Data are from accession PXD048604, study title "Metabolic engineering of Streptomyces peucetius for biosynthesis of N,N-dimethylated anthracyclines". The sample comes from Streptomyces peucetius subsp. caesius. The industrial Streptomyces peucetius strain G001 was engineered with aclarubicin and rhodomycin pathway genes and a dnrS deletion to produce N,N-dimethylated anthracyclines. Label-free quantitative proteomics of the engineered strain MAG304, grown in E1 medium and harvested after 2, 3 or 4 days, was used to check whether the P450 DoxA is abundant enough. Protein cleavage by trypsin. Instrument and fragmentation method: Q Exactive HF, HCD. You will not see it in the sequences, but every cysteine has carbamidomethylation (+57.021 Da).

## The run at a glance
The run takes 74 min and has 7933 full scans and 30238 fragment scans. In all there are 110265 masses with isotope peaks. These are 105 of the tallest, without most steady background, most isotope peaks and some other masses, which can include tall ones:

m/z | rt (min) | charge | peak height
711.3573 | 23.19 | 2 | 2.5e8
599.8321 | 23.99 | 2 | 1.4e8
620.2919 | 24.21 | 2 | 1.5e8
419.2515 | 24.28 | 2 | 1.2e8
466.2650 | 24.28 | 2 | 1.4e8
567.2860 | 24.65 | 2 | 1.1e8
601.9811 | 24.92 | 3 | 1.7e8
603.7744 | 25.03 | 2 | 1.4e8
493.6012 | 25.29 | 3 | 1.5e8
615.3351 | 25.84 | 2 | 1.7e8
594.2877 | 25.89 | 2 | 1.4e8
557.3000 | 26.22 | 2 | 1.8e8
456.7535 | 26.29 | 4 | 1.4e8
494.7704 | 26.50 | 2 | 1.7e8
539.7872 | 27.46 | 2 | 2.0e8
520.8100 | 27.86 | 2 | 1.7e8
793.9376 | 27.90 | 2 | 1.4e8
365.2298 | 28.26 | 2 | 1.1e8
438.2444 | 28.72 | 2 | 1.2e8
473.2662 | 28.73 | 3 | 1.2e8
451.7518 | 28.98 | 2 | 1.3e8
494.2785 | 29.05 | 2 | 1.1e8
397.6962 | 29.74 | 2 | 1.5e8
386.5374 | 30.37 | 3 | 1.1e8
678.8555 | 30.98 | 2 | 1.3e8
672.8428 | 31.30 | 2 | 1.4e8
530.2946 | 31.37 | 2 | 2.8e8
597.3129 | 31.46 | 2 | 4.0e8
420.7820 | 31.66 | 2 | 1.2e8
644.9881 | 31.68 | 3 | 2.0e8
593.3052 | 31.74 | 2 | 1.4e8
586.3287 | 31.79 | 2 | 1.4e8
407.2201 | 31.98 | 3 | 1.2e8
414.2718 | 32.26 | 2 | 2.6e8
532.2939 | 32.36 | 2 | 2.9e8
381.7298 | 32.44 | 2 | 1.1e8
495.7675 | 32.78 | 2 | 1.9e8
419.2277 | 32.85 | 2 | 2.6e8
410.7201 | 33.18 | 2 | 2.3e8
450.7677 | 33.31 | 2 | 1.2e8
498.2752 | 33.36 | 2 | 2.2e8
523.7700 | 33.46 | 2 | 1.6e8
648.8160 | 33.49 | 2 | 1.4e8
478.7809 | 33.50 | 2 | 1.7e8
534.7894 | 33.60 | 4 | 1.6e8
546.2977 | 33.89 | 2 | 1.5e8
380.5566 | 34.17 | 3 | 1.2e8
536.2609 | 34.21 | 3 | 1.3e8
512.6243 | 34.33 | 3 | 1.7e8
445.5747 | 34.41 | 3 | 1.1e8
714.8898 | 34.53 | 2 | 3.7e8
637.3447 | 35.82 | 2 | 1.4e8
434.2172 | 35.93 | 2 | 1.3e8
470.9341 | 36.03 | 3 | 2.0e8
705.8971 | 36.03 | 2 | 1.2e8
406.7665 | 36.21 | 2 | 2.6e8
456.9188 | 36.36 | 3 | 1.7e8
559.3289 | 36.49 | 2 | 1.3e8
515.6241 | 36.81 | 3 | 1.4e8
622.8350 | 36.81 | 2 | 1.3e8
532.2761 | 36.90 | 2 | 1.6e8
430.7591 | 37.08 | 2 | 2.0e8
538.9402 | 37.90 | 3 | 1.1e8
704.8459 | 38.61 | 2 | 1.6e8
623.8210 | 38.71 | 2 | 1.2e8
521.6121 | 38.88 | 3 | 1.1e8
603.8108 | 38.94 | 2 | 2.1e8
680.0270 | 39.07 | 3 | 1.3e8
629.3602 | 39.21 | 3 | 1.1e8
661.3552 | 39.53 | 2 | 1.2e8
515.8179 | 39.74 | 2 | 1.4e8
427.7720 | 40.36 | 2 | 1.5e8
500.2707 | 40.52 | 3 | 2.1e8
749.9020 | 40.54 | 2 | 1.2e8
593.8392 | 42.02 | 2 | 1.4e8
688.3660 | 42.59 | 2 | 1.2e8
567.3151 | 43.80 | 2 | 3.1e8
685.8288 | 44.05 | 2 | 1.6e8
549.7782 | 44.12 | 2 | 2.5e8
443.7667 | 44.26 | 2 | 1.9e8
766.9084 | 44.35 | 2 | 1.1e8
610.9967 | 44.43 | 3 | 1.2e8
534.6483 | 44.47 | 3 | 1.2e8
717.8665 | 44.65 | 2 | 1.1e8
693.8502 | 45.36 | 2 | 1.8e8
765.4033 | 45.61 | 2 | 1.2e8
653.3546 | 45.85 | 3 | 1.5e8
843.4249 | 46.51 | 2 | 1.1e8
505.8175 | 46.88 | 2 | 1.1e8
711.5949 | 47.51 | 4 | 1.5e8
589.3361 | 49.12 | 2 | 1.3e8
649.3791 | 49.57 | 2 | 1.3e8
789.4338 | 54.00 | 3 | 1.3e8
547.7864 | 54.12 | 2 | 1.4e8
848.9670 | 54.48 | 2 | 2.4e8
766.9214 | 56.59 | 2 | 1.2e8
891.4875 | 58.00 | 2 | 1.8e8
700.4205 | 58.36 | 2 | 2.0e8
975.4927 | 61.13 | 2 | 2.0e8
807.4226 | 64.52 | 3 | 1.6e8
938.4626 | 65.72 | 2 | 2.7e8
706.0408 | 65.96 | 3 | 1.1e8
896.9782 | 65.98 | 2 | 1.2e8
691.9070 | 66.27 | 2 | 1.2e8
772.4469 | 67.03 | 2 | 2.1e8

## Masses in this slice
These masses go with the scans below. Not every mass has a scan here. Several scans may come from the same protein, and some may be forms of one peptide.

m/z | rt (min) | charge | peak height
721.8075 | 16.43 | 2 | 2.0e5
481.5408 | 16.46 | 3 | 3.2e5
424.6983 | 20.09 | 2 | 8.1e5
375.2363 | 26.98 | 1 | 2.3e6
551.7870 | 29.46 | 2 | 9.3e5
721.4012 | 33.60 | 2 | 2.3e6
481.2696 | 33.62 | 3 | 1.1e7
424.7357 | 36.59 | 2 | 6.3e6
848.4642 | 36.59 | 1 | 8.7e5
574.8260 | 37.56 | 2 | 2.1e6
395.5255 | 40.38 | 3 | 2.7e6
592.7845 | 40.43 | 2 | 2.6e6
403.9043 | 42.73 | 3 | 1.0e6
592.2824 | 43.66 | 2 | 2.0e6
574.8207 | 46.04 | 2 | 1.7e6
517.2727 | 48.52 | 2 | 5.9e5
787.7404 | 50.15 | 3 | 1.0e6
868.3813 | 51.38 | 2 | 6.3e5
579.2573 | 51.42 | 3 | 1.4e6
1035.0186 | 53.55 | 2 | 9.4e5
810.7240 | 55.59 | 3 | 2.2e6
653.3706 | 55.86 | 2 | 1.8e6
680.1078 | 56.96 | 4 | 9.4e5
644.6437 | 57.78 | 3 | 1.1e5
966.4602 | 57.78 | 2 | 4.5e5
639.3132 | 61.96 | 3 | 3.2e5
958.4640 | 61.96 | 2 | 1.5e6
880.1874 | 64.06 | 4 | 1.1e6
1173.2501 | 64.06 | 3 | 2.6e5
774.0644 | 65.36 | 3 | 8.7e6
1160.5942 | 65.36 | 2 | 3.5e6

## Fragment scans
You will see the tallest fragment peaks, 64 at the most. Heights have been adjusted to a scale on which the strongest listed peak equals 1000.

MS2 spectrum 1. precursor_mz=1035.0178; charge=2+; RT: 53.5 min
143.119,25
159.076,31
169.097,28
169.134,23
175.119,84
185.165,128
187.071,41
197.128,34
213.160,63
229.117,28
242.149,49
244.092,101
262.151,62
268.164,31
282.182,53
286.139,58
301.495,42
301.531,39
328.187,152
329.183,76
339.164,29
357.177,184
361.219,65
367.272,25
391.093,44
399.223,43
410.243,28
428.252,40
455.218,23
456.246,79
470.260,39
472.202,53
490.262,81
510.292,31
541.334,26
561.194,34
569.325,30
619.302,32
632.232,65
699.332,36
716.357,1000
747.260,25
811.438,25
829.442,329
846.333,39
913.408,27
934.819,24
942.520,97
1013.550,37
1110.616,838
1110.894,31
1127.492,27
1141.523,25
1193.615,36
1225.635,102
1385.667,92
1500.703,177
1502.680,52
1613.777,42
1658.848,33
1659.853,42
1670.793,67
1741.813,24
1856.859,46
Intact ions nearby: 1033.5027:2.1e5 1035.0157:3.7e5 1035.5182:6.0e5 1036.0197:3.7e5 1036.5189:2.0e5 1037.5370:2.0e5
What each peak is: y1 +R at 175.119, y2 +S at 262.151, y3 +V at 361.219, y4 +E at 490.262, y5 +E at 619.302, y6 +P at 716.357, y7 +L at 829.442, y8 +L at 942.520, y9 +A at 1013.550, y10 +P at 1110.616, y11 +D at 1225.635, y12 +C at 1385.667, y13 +D at 1500.703, y14 +L at 1613.777, y15 +G at 1670.793, y16 +A at 1741.813, y17 +D at 1856.859, b2 +IV at 213.160, b3 +D at 328.187, b4 +A at 399.223, b5 +G at 456.246, b6 +L at 569.325, b11 at 1127.492, y6-NH3 at 699.332, y7-H2O at 811.438, a2 at 185.165, a5 at 428.252, a6 at 541.334, int. DA-CO at 159.076, int. PA at 169.097, int. DA at 187.071, int. LD at 229.117, int. AGL at 242.149, int. DAG at 244.092, int. PAL at 282.182, int. VDA at 286.139, int. DAGL at 357.177, int. DCD at 391.093
Top hit: IVDAGLDCDPALLPEEVSR
Assignment confidence: 99%

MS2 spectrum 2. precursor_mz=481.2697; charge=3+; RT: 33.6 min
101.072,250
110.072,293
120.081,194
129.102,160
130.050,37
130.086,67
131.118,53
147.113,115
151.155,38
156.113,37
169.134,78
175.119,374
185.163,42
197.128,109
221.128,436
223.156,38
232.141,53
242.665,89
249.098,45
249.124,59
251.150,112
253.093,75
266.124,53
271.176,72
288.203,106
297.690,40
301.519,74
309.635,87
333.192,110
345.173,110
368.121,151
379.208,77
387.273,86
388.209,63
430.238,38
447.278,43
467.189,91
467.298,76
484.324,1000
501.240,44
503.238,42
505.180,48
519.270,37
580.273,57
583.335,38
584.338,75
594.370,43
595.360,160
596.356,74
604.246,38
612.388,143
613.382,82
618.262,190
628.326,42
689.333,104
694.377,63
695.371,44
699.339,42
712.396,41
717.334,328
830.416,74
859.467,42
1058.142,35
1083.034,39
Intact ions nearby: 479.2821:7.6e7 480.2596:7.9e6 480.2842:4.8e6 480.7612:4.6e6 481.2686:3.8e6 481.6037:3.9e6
What each peak is: y1 +R at 175.119, y2 +L at 288.203, y3 +V at 387.273, y4 +P at 484.324, y4++ at 242.665, y5 +Q at 612.388, b2 +IH at 251.150, b3 +H at 388.209, b4 +D at 503.238, b5 +D at 618.262, b5++ at 309.635, b6 +V at 717.334, b7 +L at 830.416, y2-NH3 at 271.176, y4-NH3 at 467.298, y5-NH3 at 595.360, a2 at 223.156, a6 at 689.333, int. PV-CO at 169.134, int. PV at 197.128, int. HD at 253.093, int. HDD at 368.121, int. HDDV at 467.189, int. HHDD at 505.180, Imm-Q at 101.072, Imm-H at 110.072
Top hit: IHHDDVLQPVLR
Assignment confidence: 99%
Protein: Acyl-ACP desaturase (OGH68_32470, A0ABY6III7)

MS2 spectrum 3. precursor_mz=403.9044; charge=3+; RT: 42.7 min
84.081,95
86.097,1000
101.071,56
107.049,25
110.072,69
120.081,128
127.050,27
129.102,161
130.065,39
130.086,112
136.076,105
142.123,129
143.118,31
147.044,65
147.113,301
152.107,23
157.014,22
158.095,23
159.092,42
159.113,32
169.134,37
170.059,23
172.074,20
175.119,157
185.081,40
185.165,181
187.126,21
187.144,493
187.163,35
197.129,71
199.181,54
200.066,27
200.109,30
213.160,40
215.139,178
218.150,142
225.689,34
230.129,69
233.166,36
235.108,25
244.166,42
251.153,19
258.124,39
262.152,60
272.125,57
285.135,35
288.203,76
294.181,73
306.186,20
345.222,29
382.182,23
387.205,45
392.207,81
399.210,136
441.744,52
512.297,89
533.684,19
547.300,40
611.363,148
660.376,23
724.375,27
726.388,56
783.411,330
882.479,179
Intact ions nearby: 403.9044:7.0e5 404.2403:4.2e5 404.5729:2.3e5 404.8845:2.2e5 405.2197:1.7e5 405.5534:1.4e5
What each peak is: y1 +R at 175.119, y2 +S at 262.152, y3 +H at 399.210, y3++ at 200.109, y4 +L at 512.297, y5 +V at 611.363, y5++ at 306.186, y6 +D at 726.388, y7 +G at 783.411, y7++ at 392.207, y8 +V at 882.479, y8++ at 441.744, b2 +IT at 215.139, y1-NH3 at 158.095, y3-NH3 at 382.182, b2-H2O at 197.129, a2 at 187.144, int. IV-CO at 185.165, int. IV at 213.160, int. LH at 251.153, int. VGD at 272.125, Imm-L/I at 86.097, Imm-H at 110.072
Top hit: ITIVGDVLHSR
Assignment confidence: 99%
Protein: Aspartate carbamoyltransferase (pyrB, A0ABY6I272)

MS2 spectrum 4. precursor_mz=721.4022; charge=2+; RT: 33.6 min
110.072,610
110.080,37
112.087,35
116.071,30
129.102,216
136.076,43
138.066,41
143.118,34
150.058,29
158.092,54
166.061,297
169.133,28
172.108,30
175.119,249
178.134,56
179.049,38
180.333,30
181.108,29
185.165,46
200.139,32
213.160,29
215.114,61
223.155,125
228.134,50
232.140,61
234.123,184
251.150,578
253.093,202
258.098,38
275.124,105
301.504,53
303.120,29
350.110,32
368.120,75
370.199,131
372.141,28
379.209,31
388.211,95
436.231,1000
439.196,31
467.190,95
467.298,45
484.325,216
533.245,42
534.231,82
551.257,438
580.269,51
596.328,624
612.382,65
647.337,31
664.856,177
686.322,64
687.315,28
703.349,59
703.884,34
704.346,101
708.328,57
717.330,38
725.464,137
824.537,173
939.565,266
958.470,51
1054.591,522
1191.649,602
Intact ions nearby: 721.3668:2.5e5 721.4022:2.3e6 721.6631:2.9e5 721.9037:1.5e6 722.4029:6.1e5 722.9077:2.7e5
Same neutral mass as scan 2, in a different charge state and at about the same time. Shared peaks include that scan's b2, b3, b6, y1, y4 and y5.
What each peak is: y1 +R at 175.119, y4 +PVL at 484.325, y5 +Q at 612.382, y6 +L at 725.464, y7 +V at 824.537, y8 +D at 939.565, y9 +D at 1054.591, y10 +H at 1191.649, y10++ at 596.328, y11++ +H at 664.856, b2 +IH at 251.150, b3 +H at 388.211, b6 +DDV at 717.330, b8 +LQ at 958.470, y1-NH3 at 158.092, y4-NH3 at 467.298, b3-H2O at 370.199, a2 at 223.155, int. VL-CO at 185.165, int. VL at 213.160, int. HD at 253.093, int. HH at 275.124, int. HDD at 368.120, int. HDDV at 467.190, Imm-H at 110.072, Imm-R-NH3 at 112.087
Top hit: IHHDDVLQPVLR
Assignment confidence: 99%
Protein: Acyl-ACP desaturase (OGH68_32470, A0ABY6III7)

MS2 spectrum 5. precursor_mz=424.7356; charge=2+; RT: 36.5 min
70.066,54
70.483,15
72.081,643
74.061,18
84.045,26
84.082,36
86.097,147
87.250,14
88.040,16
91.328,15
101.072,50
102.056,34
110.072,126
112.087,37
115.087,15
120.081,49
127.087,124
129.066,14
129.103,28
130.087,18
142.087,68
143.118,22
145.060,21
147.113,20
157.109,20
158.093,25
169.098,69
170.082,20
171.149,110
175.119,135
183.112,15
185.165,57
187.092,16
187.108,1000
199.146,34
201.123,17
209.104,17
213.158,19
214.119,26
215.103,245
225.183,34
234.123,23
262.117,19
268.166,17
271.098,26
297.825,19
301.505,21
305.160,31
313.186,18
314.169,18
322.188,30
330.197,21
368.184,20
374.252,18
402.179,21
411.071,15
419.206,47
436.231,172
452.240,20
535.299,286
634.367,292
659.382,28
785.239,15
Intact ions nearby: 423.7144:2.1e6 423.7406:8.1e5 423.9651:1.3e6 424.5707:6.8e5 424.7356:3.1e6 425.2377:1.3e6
What each peak is: y1 +R at 175.119, y2 +F at 322.188, y3 +N at 436.231, y4 +V at 535.299, y5 +V at 634.367, b2 +DV at 215.103, b3 +V at 314.169, y1-H2O at 157.109, y1-NH3 at 158.093, y2-NH3 at 305.160, y3-NH3 at 419.206, a1 at 88.040, a2 at 187.108, int. VV-CO at 171.149, int. VV at 199.146, int. VN at 214.119, int. NF-CO at 234.123, int. NF at 262.117, int. VVN at 313.186, Imm-V at 72.081, Imm-R-NH3 at 112.087, Imm-F at 120.081
Top hit: DVVVNFR
Assignment confidence: 99%
Protein: Acyl-ACP desaturase (OGH68_32470, A0ABY6III7)

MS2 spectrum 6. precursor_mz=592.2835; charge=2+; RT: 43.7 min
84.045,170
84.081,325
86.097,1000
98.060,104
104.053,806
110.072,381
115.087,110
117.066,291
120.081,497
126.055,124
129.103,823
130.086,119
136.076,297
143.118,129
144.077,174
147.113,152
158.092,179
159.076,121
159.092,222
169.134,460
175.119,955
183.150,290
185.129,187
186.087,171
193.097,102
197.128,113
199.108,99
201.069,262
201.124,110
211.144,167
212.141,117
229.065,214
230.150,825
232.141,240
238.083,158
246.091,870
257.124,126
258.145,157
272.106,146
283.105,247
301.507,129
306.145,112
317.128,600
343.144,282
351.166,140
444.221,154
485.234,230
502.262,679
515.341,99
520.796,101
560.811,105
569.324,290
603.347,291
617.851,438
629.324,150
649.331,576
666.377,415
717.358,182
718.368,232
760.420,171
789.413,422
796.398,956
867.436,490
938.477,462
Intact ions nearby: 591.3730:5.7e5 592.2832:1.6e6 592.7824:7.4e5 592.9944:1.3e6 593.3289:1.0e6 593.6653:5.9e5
What each peak is: y1 +R at 175.119, y4 +PTE at 502.262, y5 +F at 649.331, y6 +F at 796.398, y7 +A at 867.436, y8 +A at 938.477, b2 +MN at 246.091, b3 +A at 317.128, y1-NH3 at 158.092, y4-NH3 at 485.234, b2-NH3 at 229.065, int. NAA at 257.124, Imm-E-H2O at 84.045, Imm-M at 104.053, Imm-F at 120.081
Top hit: MNAAFFPTER
Assignment confidence: 99%
Protein: Aspartate carbamoyltransferase (pyrB, A0ABY6I272)

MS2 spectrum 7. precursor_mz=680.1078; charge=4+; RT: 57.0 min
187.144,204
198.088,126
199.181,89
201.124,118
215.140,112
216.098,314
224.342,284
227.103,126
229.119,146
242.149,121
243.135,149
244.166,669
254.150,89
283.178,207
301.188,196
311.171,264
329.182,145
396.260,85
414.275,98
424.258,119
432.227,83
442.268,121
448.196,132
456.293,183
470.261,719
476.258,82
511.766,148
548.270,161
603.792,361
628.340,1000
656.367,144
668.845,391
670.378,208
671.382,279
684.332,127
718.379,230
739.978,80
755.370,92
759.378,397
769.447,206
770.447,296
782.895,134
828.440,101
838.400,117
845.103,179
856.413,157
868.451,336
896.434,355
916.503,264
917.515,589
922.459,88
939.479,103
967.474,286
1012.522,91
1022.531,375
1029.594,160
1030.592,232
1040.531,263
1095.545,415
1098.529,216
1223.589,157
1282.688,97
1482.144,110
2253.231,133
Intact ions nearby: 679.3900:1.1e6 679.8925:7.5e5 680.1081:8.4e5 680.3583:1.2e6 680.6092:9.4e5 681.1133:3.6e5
What each peak is: y5 at 628.340, y6 +M at 759.378, y7 +H at 896.434, y8 +A at 967.474, y10 +GA at 1095.545, y10++ at 548.270, y11 +Q at 1223.589, y12++ +I at 668.845, y13++ +V at 718.379, y14++ +E at 782.895, y23+++ at 845.103, b6 at 656.367, b8 +PD at 868.451, b9 +A at 939.479, b10 +T at 1040.531, y11-NH3++ at 603.792, b3-H2O at 254.150, b9-NH3 at 922.459, b10-H2O at 1022.531, b10-H2O++ at 511.766, a3 at 244.166, int. TL-CO at 187.144, int. IS at 201.124, int. TL at 215.140, int. EV at 229.119, int. IQ at 242.149, int. LE at 243.135, int. EVIQ at 470.261
Top hit: AISERVPDATLEVIQGAAHMPNLER
Assignment confidence: 99%

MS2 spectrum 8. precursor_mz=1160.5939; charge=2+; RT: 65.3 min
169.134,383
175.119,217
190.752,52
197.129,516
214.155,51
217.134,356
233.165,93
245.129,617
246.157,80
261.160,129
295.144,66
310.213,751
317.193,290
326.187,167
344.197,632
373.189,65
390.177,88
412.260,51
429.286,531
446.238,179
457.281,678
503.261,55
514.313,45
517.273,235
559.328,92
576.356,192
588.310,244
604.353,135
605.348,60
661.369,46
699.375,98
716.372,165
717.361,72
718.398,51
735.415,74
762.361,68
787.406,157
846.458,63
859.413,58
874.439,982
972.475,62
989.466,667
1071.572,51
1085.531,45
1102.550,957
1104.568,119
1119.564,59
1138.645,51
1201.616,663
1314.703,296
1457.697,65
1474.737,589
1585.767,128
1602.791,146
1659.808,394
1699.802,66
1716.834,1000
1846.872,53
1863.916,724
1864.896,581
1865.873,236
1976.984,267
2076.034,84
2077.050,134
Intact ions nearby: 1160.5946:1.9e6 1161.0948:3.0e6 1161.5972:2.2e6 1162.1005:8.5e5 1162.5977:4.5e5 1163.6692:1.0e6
What each peak is: y1 +R at 175.119, y2 +A at 246.157, y3 +A at 317.193, y4 +E at 446.238, y5 +A at 517.273, y6 +A at 588.310, y7 +Q at 716.372, y8 +A at 787.406, y9 +S at 874.439, y10 +D at 989.466, y11 +L at 1102.550, y12 +V at 1201.616, y13 +L at 1314.703, y14 +C at 1474.737, y15 +Q at 1602.791, y16 +G at 1659.808, y17 +G at 1716.834, y18 +F at 1863.916, y19 +L at 1976.984, b2 +FP at 245.129, b3 +V at 344.197, b4 +L at 457.281, b5 +F at 604.353, b6 +G at 661.369, b7 +G at 718.398, b8 +Q at 846.458, b10 +CL at 1119.564, y11-NH3 at 1085.531, y14-NH3 at 1457.697, y15-NH3 at 1585.767, y17-NH3 at 1699.802, y18-NH3 at 1846.872, b3-H2O at 326.187, a2 at 217.134, a4 at 429.286, a5 at 576.356, int. PV-CO at 169.134, int. PV at 197.129, int. LF-CO at 233.165, int. LF at 261.160, int. PVL at 310.213, int. CLV at 373.189, int. FGGQ at 390.177
Top hit: FPVLFGGQCLVLDSAQAAEAAR
Assignment confidence: 99%

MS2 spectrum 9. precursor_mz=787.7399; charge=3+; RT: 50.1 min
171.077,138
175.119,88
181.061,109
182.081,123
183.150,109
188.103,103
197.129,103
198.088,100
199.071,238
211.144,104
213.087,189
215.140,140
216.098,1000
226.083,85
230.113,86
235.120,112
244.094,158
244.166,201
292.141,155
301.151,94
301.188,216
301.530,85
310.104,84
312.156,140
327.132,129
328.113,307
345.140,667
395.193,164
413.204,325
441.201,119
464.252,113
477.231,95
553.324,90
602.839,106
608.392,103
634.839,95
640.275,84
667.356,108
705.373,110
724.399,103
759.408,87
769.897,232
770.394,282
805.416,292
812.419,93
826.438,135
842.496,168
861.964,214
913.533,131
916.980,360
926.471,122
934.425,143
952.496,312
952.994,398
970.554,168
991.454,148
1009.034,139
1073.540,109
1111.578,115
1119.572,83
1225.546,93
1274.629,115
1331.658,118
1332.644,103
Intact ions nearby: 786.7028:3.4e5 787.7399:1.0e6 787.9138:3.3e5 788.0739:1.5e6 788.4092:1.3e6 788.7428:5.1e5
What each peak is: no assignments
Top hit: unassigned

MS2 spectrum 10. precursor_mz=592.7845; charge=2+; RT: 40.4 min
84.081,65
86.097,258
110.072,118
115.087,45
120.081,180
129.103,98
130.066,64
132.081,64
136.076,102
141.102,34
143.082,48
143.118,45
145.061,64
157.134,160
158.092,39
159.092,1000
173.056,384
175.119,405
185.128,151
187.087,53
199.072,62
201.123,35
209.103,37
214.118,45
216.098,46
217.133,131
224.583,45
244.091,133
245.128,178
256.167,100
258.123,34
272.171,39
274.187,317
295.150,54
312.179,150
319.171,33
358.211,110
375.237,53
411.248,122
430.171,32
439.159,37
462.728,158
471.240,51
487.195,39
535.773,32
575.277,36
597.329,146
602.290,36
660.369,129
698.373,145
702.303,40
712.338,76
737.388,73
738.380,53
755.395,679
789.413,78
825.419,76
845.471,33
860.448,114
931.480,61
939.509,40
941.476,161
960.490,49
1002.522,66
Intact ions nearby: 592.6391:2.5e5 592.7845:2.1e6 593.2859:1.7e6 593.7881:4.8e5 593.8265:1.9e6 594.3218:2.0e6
What each peak is: y1 +R at 175.119, y2 +H at 312.179, y3 +V at 411.248, y4 +W at 597.329, y5 +T at 698.373, y6 +G at 755.395, y7 +W at 941.476, y7++ at 471.240, b2 +DG at 173.056, b3 +A at 244.091, b4 +W at 430.171, b5 +G at 487.195, y1-NH3 at 158.092, y2-NH3 at 295.150, y6-H2O at 737.388, y7-NH3++ at 462.728, a2 at 145.061, a3 at 216.098, int. AW at 258.123, Imm-H at 110.072, Imm-W at 159.092
Top hit: DGAWGTWVHR
Assignment confidence: 99%
Protein: Acyl-ACP desaturase (OGH68_32470, A0ABY6III7)

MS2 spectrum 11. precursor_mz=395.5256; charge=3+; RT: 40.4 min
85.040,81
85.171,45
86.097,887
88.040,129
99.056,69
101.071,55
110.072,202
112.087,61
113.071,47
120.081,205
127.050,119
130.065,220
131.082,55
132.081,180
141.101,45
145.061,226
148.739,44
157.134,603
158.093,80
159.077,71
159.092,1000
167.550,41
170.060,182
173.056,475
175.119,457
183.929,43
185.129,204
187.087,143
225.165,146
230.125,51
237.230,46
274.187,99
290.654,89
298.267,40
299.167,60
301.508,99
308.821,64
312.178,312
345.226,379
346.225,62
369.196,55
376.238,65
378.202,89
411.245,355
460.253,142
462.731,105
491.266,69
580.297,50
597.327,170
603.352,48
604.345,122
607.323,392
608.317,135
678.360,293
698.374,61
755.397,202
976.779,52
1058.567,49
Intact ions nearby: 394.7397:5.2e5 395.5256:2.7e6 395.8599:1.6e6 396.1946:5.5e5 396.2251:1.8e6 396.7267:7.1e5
Same neutral mass as scan 10, in a different charge state and at about the same time. Shared peaks include scan 10's b2, y1, y2, y3, y4, y5 and y6.
What each peak is: y1 +R at 175.119, y2 +H at 312.178, y3 +V at 411.245, y4 +W at 597.327, y4++ at 299.167, y5 +T at 698.374, y6 +G at 755.397, y6++ at 378.202, b2 +DG at 173.056, y1-NH3 at 158.093, y4-NH3 at 580.297, y4-NH3++ at 290.654, y6-H2O++ at 369.196, y7-NH3++ at 462.731, a1 at 88.040, a2 at 145.061, int. GT-CO at 131.082, int. GT at 159.077, Imm-H at 110.072, Imm-R-NH3 at 112.087, Imm-W at 159.092
Top hit: DGAWGTWVHR
Assignment confidence: 99%
Protein: Acyl-ACP desaturase (OGH68_32470, A0ABY6III7)

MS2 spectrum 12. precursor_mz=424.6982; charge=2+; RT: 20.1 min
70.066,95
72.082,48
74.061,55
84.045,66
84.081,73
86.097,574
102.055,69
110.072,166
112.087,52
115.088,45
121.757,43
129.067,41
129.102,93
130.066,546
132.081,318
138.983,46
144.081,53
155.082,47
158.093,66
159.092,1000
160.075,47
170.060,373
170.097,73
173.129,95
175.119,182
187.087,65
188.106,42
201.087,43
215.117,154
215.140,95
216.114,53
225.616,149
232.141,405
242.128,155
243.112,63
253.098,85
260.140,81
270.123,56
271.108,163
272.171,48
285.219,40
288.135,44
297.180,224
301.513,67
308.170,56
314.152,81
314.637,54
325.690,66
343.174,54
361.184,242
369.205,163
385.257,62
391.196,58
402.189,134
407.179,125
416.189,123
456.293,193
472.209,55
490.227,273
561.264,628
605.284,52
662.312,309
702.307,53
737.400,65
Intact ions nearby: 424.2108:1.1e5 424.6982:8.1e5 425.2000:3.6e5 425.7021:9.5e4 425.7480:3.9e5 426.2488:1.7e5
What each peak is: y1 +R at 175.119, y2 +G at 232.141, y3 +E at 361.184, y4 +E at 490.227, y5 +A at 561.264, y6 +T at 662.312, b2 +WT at 288.135, y1-NH3 at 158.093, y2-NH3 at 215.117, y3-H2O at 343.174, b2-H2O at 270.123, a2 at 260.140, p-NH3++ at 416.189, int. AE at 201.087, Imm-T at 74.061, Imm-E-H2O at 84.045, Imm-E at 102.055, Imm-R-NH3 at 112.087, Imm-W at 159.092
Top hit: WTAEEGR
Assignment confidence: 99%
Protein: Acyl-ACP desaturase (OGH68_32470, A0ABY6III7)

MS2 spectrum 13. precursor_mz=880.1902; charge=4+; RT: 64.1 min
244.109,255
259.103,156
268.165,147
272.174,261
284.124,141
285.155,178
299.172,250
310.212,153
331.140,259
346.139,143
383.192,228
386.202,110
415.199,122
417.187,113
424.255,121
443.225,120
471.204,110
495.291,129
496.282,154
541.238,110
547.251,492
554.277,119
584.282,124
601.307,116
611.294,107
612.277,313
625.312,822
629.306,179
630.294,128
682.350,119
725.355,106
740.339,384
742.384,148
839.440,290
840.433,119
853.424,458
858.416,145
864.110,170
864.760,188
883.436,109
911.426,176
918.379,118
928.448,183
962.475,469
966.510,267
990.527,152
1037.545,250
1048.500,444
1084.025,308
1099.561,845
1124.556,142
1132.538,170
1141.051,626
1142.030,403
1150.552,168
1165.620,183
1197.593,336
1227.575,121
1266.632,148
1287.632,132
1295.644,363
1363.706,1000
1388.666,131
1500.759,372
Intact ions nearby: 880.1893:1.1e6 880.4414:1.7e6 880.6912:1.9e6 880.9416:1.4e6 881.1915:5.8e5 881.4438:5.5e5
What each peak is: y4 at 554.277, y5 +A at 625.312, y6 +D at 740.339, y7 +L at 853.424, y8 +L at 966.510, y9 +A at 1037.545, y10 +Q at 1165.620, y11 +T at 1266.632, y12 +P at 1363.706, y12++ at 682.350, y13 +H at 1500.759, y15++ +HQ at 883.436, y17++ +GT at 962.475, y19++ +GD at 1048.500, y20++ +A at 1084.025, y21++ +N at 1141.051, y22++ +I at 1197.593, y24++ +PV at 1295.644, y24+++ at 864.110, y26++ +DA at 1388.666, b3 +LAN at 299.172, b4 +S at 386.202, b5 +G at 443.225, b6 +W at 629.306, b7 +I at 742.384, b9 +DA at 928.448, b11 +PV at 1124.556, y21-NH3++ at 1132.538, b6-H2O at 611.294, b6-NH3 at 612.277, b7-NH3 at 725.355, b9-NH3 at 911.426, a6 at 601.307, int. GW at 244.109, int. NSG at 259.103, int. APV at 268.165, int. DAP at 284.124, int. PVI at 310.212, int. SGW at 331.140, int. DAPV at 383.192, int. WID at 415.199, int. PVIN at 424.255, int. PVINA at 495.291
Top hit: LANSGWIDAPVINAGDGTHQHPTQALLDAFTMR
Assignment confidence: 99%
Protein: Aspartate carbamoyltransferase (pyrB, A0ABY6I272)

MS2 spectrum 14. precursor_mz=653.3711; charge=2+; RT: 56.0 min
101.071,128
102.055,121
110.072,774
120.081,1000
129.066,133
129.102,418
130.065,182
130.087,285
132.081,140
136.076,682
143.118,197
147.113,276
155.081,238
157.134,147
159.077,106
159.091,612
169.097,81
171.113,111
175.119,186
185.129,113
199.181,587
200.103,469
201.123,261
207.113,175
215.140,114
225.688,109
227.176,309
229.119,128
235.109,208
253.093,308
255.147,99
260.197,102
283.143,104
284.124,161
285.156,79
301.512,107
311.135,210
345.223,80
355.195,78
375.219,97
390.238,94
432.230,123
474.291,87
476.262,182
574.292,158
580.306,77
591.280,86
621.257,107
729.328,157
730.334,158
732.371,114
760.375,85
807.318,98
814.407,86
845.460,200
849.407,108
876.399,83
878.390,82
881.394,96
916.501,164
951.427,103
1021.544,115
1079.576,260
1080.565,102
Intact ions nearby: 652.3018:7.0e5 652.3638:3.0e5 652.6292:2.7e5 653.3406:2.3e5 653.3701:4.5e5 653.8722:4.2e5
What each peak is: y1 +K at 147.113, y3 +VE at 375.219, y4 +V at 474.291, y6 +EE at 732.371, y7 +L at 845.460, y8 +A at 916.501, y9 +Y at 1079.576, b2 +LL at 227.176, b3 +Y at 390.238, y1-H2O at 129.102, y1-NH3 at 130.087, a2 at 199.181, Imm-E at 102.055, Imm-Y at 136.076
Top hit: LLYALEEVVEK
Assignment confidence: 99%
Protein: Acyl-ACP desaturase (OGH68_32470, A0ABY6III7)

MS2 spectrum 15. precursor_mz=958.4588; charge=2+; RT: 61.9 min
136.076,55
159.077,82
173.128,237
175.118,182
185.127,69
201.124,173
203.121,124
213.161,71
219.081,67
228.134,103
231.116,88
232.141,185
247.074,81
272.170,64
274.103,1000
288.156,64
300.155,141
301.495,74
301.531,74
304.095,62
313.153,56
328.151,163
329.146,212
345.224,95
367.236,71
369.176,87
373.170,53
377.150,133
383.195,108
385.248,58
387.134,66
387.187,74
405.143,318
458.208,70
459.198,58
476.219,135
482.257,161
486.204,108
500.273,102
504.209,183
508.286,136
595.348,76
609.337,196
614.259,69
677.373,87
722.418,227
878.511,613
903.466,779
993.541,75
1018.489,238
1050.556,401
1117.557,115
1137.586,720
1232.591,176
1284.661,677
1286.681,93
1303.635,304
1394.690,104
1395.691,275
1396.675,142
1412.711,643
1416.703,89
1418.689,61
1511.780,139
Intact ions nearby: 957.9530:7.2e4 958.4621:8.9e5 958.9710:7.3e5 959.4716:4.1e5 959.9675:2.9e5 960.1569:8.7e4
What each peak is: y1 +R at 175.118, y2 +G at 232.141, y3 +L at 345.224, y4 +Y at 508.286, y5 +T at 609.337, y6 +L at 722.418, y8 +GV at 878.511, y9 +D at 993.541, y10 +G at 1050.556, y11 +S at 1137.586, y12 +F at 1284.661, y13 +Q at 1412.711, y14 +V at 1511.780, b2 +TG at 159.077, b3 +D at 274.103, b4 +M at 405.143, b5 +V at 504.209, y13-H2O at 1394.690, y13-NH3 at 1395.691, b4-H2O at 387.134, b5-H2O at 486.204, b6-H2O at 614.259, a4 at 377.150, a5 at 476.219, int. MV-CO at 203.121, int. VL at 213.161, int. DM-CO at 219.081, int. VQ at 228.134, int. MV at 231.116, int. DM at 247.074, int. GDM at 304.095, int. GDGV at 329.146, Imm-Y at 136.076
Top hit: TGDMVQFSGDGVLTYLGR
Assignment confidence: 90%

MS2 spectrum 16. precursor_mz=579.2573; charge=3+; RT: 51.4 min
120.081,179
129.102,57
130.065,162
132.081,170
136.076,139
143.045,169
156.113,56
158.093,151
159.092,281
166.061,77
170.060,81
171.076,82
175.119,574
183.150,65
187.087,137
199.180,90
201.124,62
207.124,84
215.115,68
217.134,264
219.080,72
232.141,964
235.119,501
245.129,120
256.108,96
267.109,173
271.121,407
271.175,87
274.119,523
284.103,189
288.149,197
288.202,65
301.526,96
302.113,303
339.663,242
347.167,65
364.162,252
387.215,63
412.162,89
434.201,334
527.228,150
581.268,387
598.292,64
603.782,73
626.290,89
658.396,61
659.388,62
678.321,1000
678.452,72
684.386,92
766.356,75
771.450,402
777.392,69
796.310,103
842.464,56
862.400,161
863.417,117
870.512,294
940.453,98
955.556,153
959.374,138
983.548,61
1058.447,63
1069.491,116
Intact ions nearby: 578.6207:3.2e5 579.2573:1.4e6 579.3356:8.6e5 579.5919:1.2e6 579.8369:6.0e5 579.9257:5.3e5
What each peak is: y1 +R at 175.119, y2 +G at 232.141, y3 +D at 347.167, y4 +S at 434.201, y5 +F at 581.268, y6 +P at 678.321, y6++ at 339.663, y7 +V at 777.392, y8 +Y at 940.453, y9 +E at 1069.491, y10++ +H at 603.782, b2 +DW at 302.113, b6 at 796.310, b7 +Y at 959.374, b8 +V at 1058.447, y1-NH3 at 158.093, y2-NH3 at 215.115, b2-H2O at 284.103, a2 at 274.119, int. PH-CO at 207.124, int. PF-CO at 217.134, int. PH at 235.119, int. PF at 245.129, int. HE at 267.109, int. PHE at 364.162, int. PHEY at 527.228, int. PHEYV at 626.290, Imm-F at 120.081, Imm-Y at 136.076, Imm-W at 159.092
Top hit: DWMPHEYVPFSDGR
Assignment confidence: 99%
Protein: Acyl-ACP desaturase (OGH68_32470, A0ABY6III7)

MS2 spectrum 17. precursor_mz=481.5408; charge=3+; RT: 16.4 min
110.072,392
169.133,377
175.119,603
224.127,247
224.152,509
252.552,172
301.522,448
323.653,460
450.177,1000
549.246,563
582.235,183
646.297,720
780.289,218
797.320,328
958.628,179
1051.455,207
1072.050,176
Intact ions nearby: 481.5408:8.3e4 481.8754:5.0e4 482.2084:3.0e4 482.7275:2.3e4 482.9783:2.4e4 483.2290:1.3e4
What each peak is: y1 +R at 175.119, y3 +CD at 450.177, y4 +V at 549.246, y5 +P at 646.297, y5++ at 323.653, b8 at 797.320, b8-NH3 at 780.289, Imm-H at 110.072
Top hit: NTGHQSGDPVCDR
Assignment confidence: 90%
Protein: Acyl-ACP desaturase (OGH68_32470, A0ABY6III7)

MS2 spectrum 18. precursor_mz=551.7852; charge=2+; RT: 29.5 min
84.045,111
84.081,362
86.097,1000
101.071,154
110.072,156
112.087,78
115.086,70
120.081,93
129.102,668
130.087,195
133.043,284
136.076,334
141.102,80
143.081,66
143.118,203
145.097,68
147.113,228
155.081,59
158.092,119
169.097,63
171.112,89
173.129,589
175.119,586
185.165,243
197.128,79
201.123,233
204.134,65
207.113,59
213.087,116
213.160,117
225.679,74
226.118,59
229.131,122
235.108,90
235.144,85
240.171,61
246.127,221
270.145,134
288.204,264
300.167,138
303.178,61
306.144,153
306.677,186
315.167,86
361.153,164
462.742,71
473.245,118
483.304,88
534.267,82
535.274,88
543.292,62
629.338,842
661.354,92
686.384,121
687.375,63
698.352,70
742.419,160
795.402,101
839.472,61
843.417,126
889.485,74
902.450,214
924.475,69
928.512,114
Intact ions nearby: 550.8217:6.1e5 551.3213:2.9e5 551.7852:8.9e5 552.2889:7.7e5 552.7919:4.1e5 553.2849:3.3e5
What each peak is: y1 +R at 175.119, y6 at 629.338, y6++ at 315.167, y7 +L at 742.419, y8 +C at 902.450, b2 +TV at 201.123, b3 +C at 361.153, y1-NH3 at 158.092, a2 at 173.129, int. PTA at 270.145, Imm-Q-NH3 at 84.045, Imm-L/I at 86.097, Imm-Q at 101.071, Imm-R-NH3 at 112.087, Imm-C(cam) at 133.043
Top hit: TVCLPTAQGR
Assignment confidence: 90%

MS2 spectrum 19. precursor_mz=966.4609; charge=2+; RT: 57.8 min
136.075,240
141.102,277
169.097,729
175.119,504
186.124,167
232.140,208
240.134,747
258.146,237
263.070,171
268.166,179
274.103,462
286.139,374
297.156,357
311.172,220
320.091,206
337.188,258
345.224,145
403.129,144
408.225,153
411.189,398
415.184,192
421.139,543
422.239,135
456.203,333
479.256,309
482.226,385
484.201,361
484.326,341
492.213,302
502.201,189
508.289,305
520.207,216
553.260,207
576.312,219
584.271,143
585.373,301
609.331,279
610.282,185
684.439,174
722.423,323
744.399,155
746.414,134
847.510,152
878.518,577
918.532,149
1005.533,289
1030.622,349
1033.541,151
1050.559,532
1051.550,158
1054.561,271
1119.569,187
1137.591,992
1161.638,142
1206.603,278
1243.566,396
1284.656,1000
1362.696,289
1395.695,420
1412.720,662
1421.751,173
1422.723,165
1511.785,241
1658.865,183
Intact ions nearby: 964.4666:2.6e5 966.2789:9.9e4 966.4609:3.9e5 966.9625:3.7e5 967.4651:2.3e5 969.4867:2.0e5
Compared with scan 15, this peptide measures about 16.00 Da heavier. Shared peaks include that scan's y5, y6, y8, y10, y11, y12, y13 and y14. Moved by the same mass: that scan's b4 to 421.139, b5 to 520.207.
What each peak is: y1 +R at 175.119, y2 +G at 232.140, y3 +L at 345.224, y4 +Y at 508.289, y5 +T at 609.331, y6 +L at 722.423, y8 +GV at 878.518, y10 +GD at 1050.559, y11 +S at 1137.591, y12 +F at 1284.656, y13 +Q at 1412.720, y14 +V at 1511.785, b3 +TGD at 274.103, b4 +M(+15.99) at 421.139, b5 +V at 520.207, y10-NH3 at 1033.541, y11-H2O at 1119.569, y13-NH3 at 1395.695, b4-H2O at 403.129, b5-H2O at 502.201, b6-CH4SO at 584.271, a5 at 492.213, int. DM(+15.99) at 263.070, int. GDM(+15.99) at 320.091, Imm-Y at 136.075
Top hit: TGDM(+15.99)VQFSGDGVLTYLGR
Assignment confidence: 99%

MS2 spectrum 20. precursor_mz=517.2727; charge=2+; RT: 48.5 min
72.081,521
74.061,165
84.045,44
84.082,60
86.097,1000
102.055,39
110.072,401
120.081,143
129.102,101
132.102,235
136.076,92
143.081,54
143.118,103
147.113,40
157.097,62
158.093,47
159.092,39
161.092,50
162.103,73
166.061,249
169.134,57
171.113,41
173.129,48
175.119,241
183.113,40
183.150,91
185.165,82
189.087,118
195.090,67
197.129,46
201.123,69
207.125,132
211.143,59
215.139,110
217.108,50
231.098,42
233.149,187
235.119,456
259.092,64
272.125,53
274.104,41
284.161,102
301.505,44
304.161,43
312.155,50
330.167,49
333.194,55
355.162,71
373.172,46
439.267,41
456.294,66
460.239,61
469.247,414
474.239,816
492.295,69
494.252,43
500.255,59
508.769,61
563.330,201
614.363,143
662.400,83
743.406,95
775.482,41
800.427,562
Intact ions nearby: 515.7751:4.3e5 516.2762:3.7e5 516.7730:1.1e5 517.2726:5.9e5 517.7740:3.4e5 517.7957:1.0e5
What each peak is: no assignments
Top hit: unassigned

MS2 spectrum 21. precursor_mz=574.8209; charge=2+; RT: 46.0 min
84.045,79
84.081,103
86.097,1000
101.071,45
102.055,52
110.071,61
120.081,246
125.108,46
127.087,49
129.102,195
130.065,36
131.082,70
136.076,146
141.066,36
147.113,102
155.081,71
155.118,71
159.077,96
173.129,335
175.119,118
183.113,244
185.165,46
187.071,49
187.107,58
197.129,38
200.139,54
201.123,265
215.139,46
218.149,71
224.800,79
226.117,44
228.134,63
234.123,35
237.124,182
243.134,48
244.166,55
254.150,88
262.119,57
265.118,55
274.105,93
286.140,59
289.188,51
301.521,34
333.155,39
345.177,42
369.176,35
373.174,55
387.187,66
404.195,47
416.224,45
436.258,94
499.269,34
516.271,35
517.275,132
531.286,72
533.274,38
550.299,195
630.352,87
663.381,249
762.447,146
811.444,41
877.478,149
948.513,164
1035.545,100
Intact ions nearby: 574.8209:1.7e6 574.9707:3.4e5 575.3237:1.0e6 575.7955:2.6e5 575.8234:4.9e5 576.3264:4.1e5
What each peak is: y1 +K at 147.113, y2 +A at 218.149, y3 +A at 289.188, y4 +F at 436.258, y5 +N at 550.299, y6 +I at 663.381, y7 +V at 762.447, y8 +D at 877.478, y9 +A at 948.513, y10 +S at 1035.545, b2 +LS at 201.123, b4 +AD at 387.187, y1-H2O at 129.102, y2-H2O at 200.139, y5-NH3 at 533.274, b2-H2O at 183.113, b3-H2O at 254.150, b4-H2O at 369.176, a2 at 173.129, a3 at 244.166, int. SA-CO at 131.082, int. SA-H2O at 141.066, int. SA at 159.077, int. AD at 187.071, int. IN at 228.134, int. NF-CO at 234.123, int. NF at 262.119, int. SAD at 274.105, int. ADV at 286.140, int. NFA at 333.155, int. SADV at 373.174, int. NFAA at 404.195, Imm-K-NH3 at 84.081, Imm-L/I at 86.097, Imm-F at 120.081
Top hit: LSADVINFAAK
Assignment confidence: 99%
Protein: Aspartate carbamoyltransferase (pyrB, A0ABY6I272)

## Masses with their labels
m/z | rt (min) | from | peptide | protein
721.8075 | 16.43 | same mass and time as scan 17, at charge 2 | NTGHQSGDPVCDR | Acyl-ACP desaturase (A0ABY6III7)
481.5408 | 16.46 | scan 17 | NTGHQSGDPVCDR | Acyl-ACP desaturase (A0ABY6III7)
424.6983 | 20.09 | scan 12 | WTAEEGR | Acyl-ACP desaturase (A0ABY6III7)
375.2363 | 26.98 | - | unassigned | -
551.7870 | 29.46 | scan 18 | TVCLPTAQGR | -
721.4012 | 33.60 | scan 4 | IHHDDVLQPVLR | Acyl-ACP desaturase (A0ABY6III7)
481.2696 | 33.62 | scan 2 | IHHDDVLQPVLR | Acyl-ACP desaturase (A0ABY6III7)
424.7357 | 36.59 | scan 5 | DVVVNFR | Acyl-ACP desaturase (A0ABY6III7)
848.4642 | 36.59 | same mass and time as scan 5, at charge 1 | DVVVNFR | Acyl-ACP desaturase (A0ABY6III7)
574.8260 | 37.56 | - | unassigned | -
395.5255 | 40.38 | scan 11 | DGAWGTWVHR | Acyl-ACP desaturase (A0ABY6III7)
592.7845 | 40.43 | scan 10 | DGAWGTWVHR | Acyl-ACP desaturase (A0ABY6III7)
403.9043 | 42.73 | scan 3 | ITIVGDVLHSR | pyrB
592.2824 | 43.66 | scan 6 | MNAAFFPTER | pyrB
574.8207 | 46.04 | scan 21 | LSADVINFAAK | pyrB
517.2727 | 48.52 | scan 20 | unassigned | -
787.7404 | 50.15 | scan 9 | unassigned | -
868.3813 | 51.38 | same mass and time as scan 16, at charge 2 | DWMPHEYVPFSDGR | Acyl-ACP desaturase (A0ABY6III7)
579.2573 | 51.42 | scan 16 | DWMPHEYVPFSDGR | Acyl-ACP desaturase (A0ABY6III7)
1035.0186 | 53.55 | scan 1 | IVDAGLDCDPALLPEEVSR | -
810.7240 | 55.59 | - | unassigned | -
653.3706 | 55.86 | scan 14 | LLYALEEVVEK | Acyl-ACP desaturase (A0ABY6III7)
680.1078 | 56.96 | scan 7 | AISERVPDATLEVIQGAAHMPNLER | -
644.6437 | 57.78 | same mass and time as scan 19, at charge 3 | TGDM(+15.99)VQFSGDGVLTYLGR | -
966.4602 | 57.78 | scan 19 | TGDM(+15.99)VQFSGDGVLTYLGR | -
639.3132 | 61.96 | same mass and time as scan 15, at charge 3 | TGDMVQFSGDGVLTYLGR | -
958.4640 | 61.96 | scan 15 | TGDMVQFSGDGVLTYLGR | -
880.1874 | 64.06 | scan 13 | LANSGWIDAPVINAGDGTHQHPTQALLDAFTMR | pyrB
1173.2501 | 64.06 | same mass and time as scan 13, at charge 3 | LANSGWIDAPVINAGDGTHQHPTQALLDAFTMR | pyrB
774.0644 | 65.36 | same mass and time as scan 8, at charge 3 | FPVLFGGQCLVLDSAQAAEAAR | -
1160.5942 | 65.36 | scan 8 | FPVLFGGQCLVLDSAQAAEAAR | -

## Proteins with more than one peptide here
- Scans 2, 4, 5, 10, 11, 12, 14, 16 and 17: 7 peptides of Acyl-ACP desaturase (OGH68_32470, A0ABY6III7). These scans cover residues 19-29, 40-53, 104-120, 180-192, 229-235 and 261-272 of its 325 residues.
- Scans 3, 6, 13 and 21: 4 peptides of Aspartate carbamoyltransferase (pyrB, A0ABY6I272). These scans cover residues 67-77, 115-147, 166-176 and 236-245 of its 325 residues.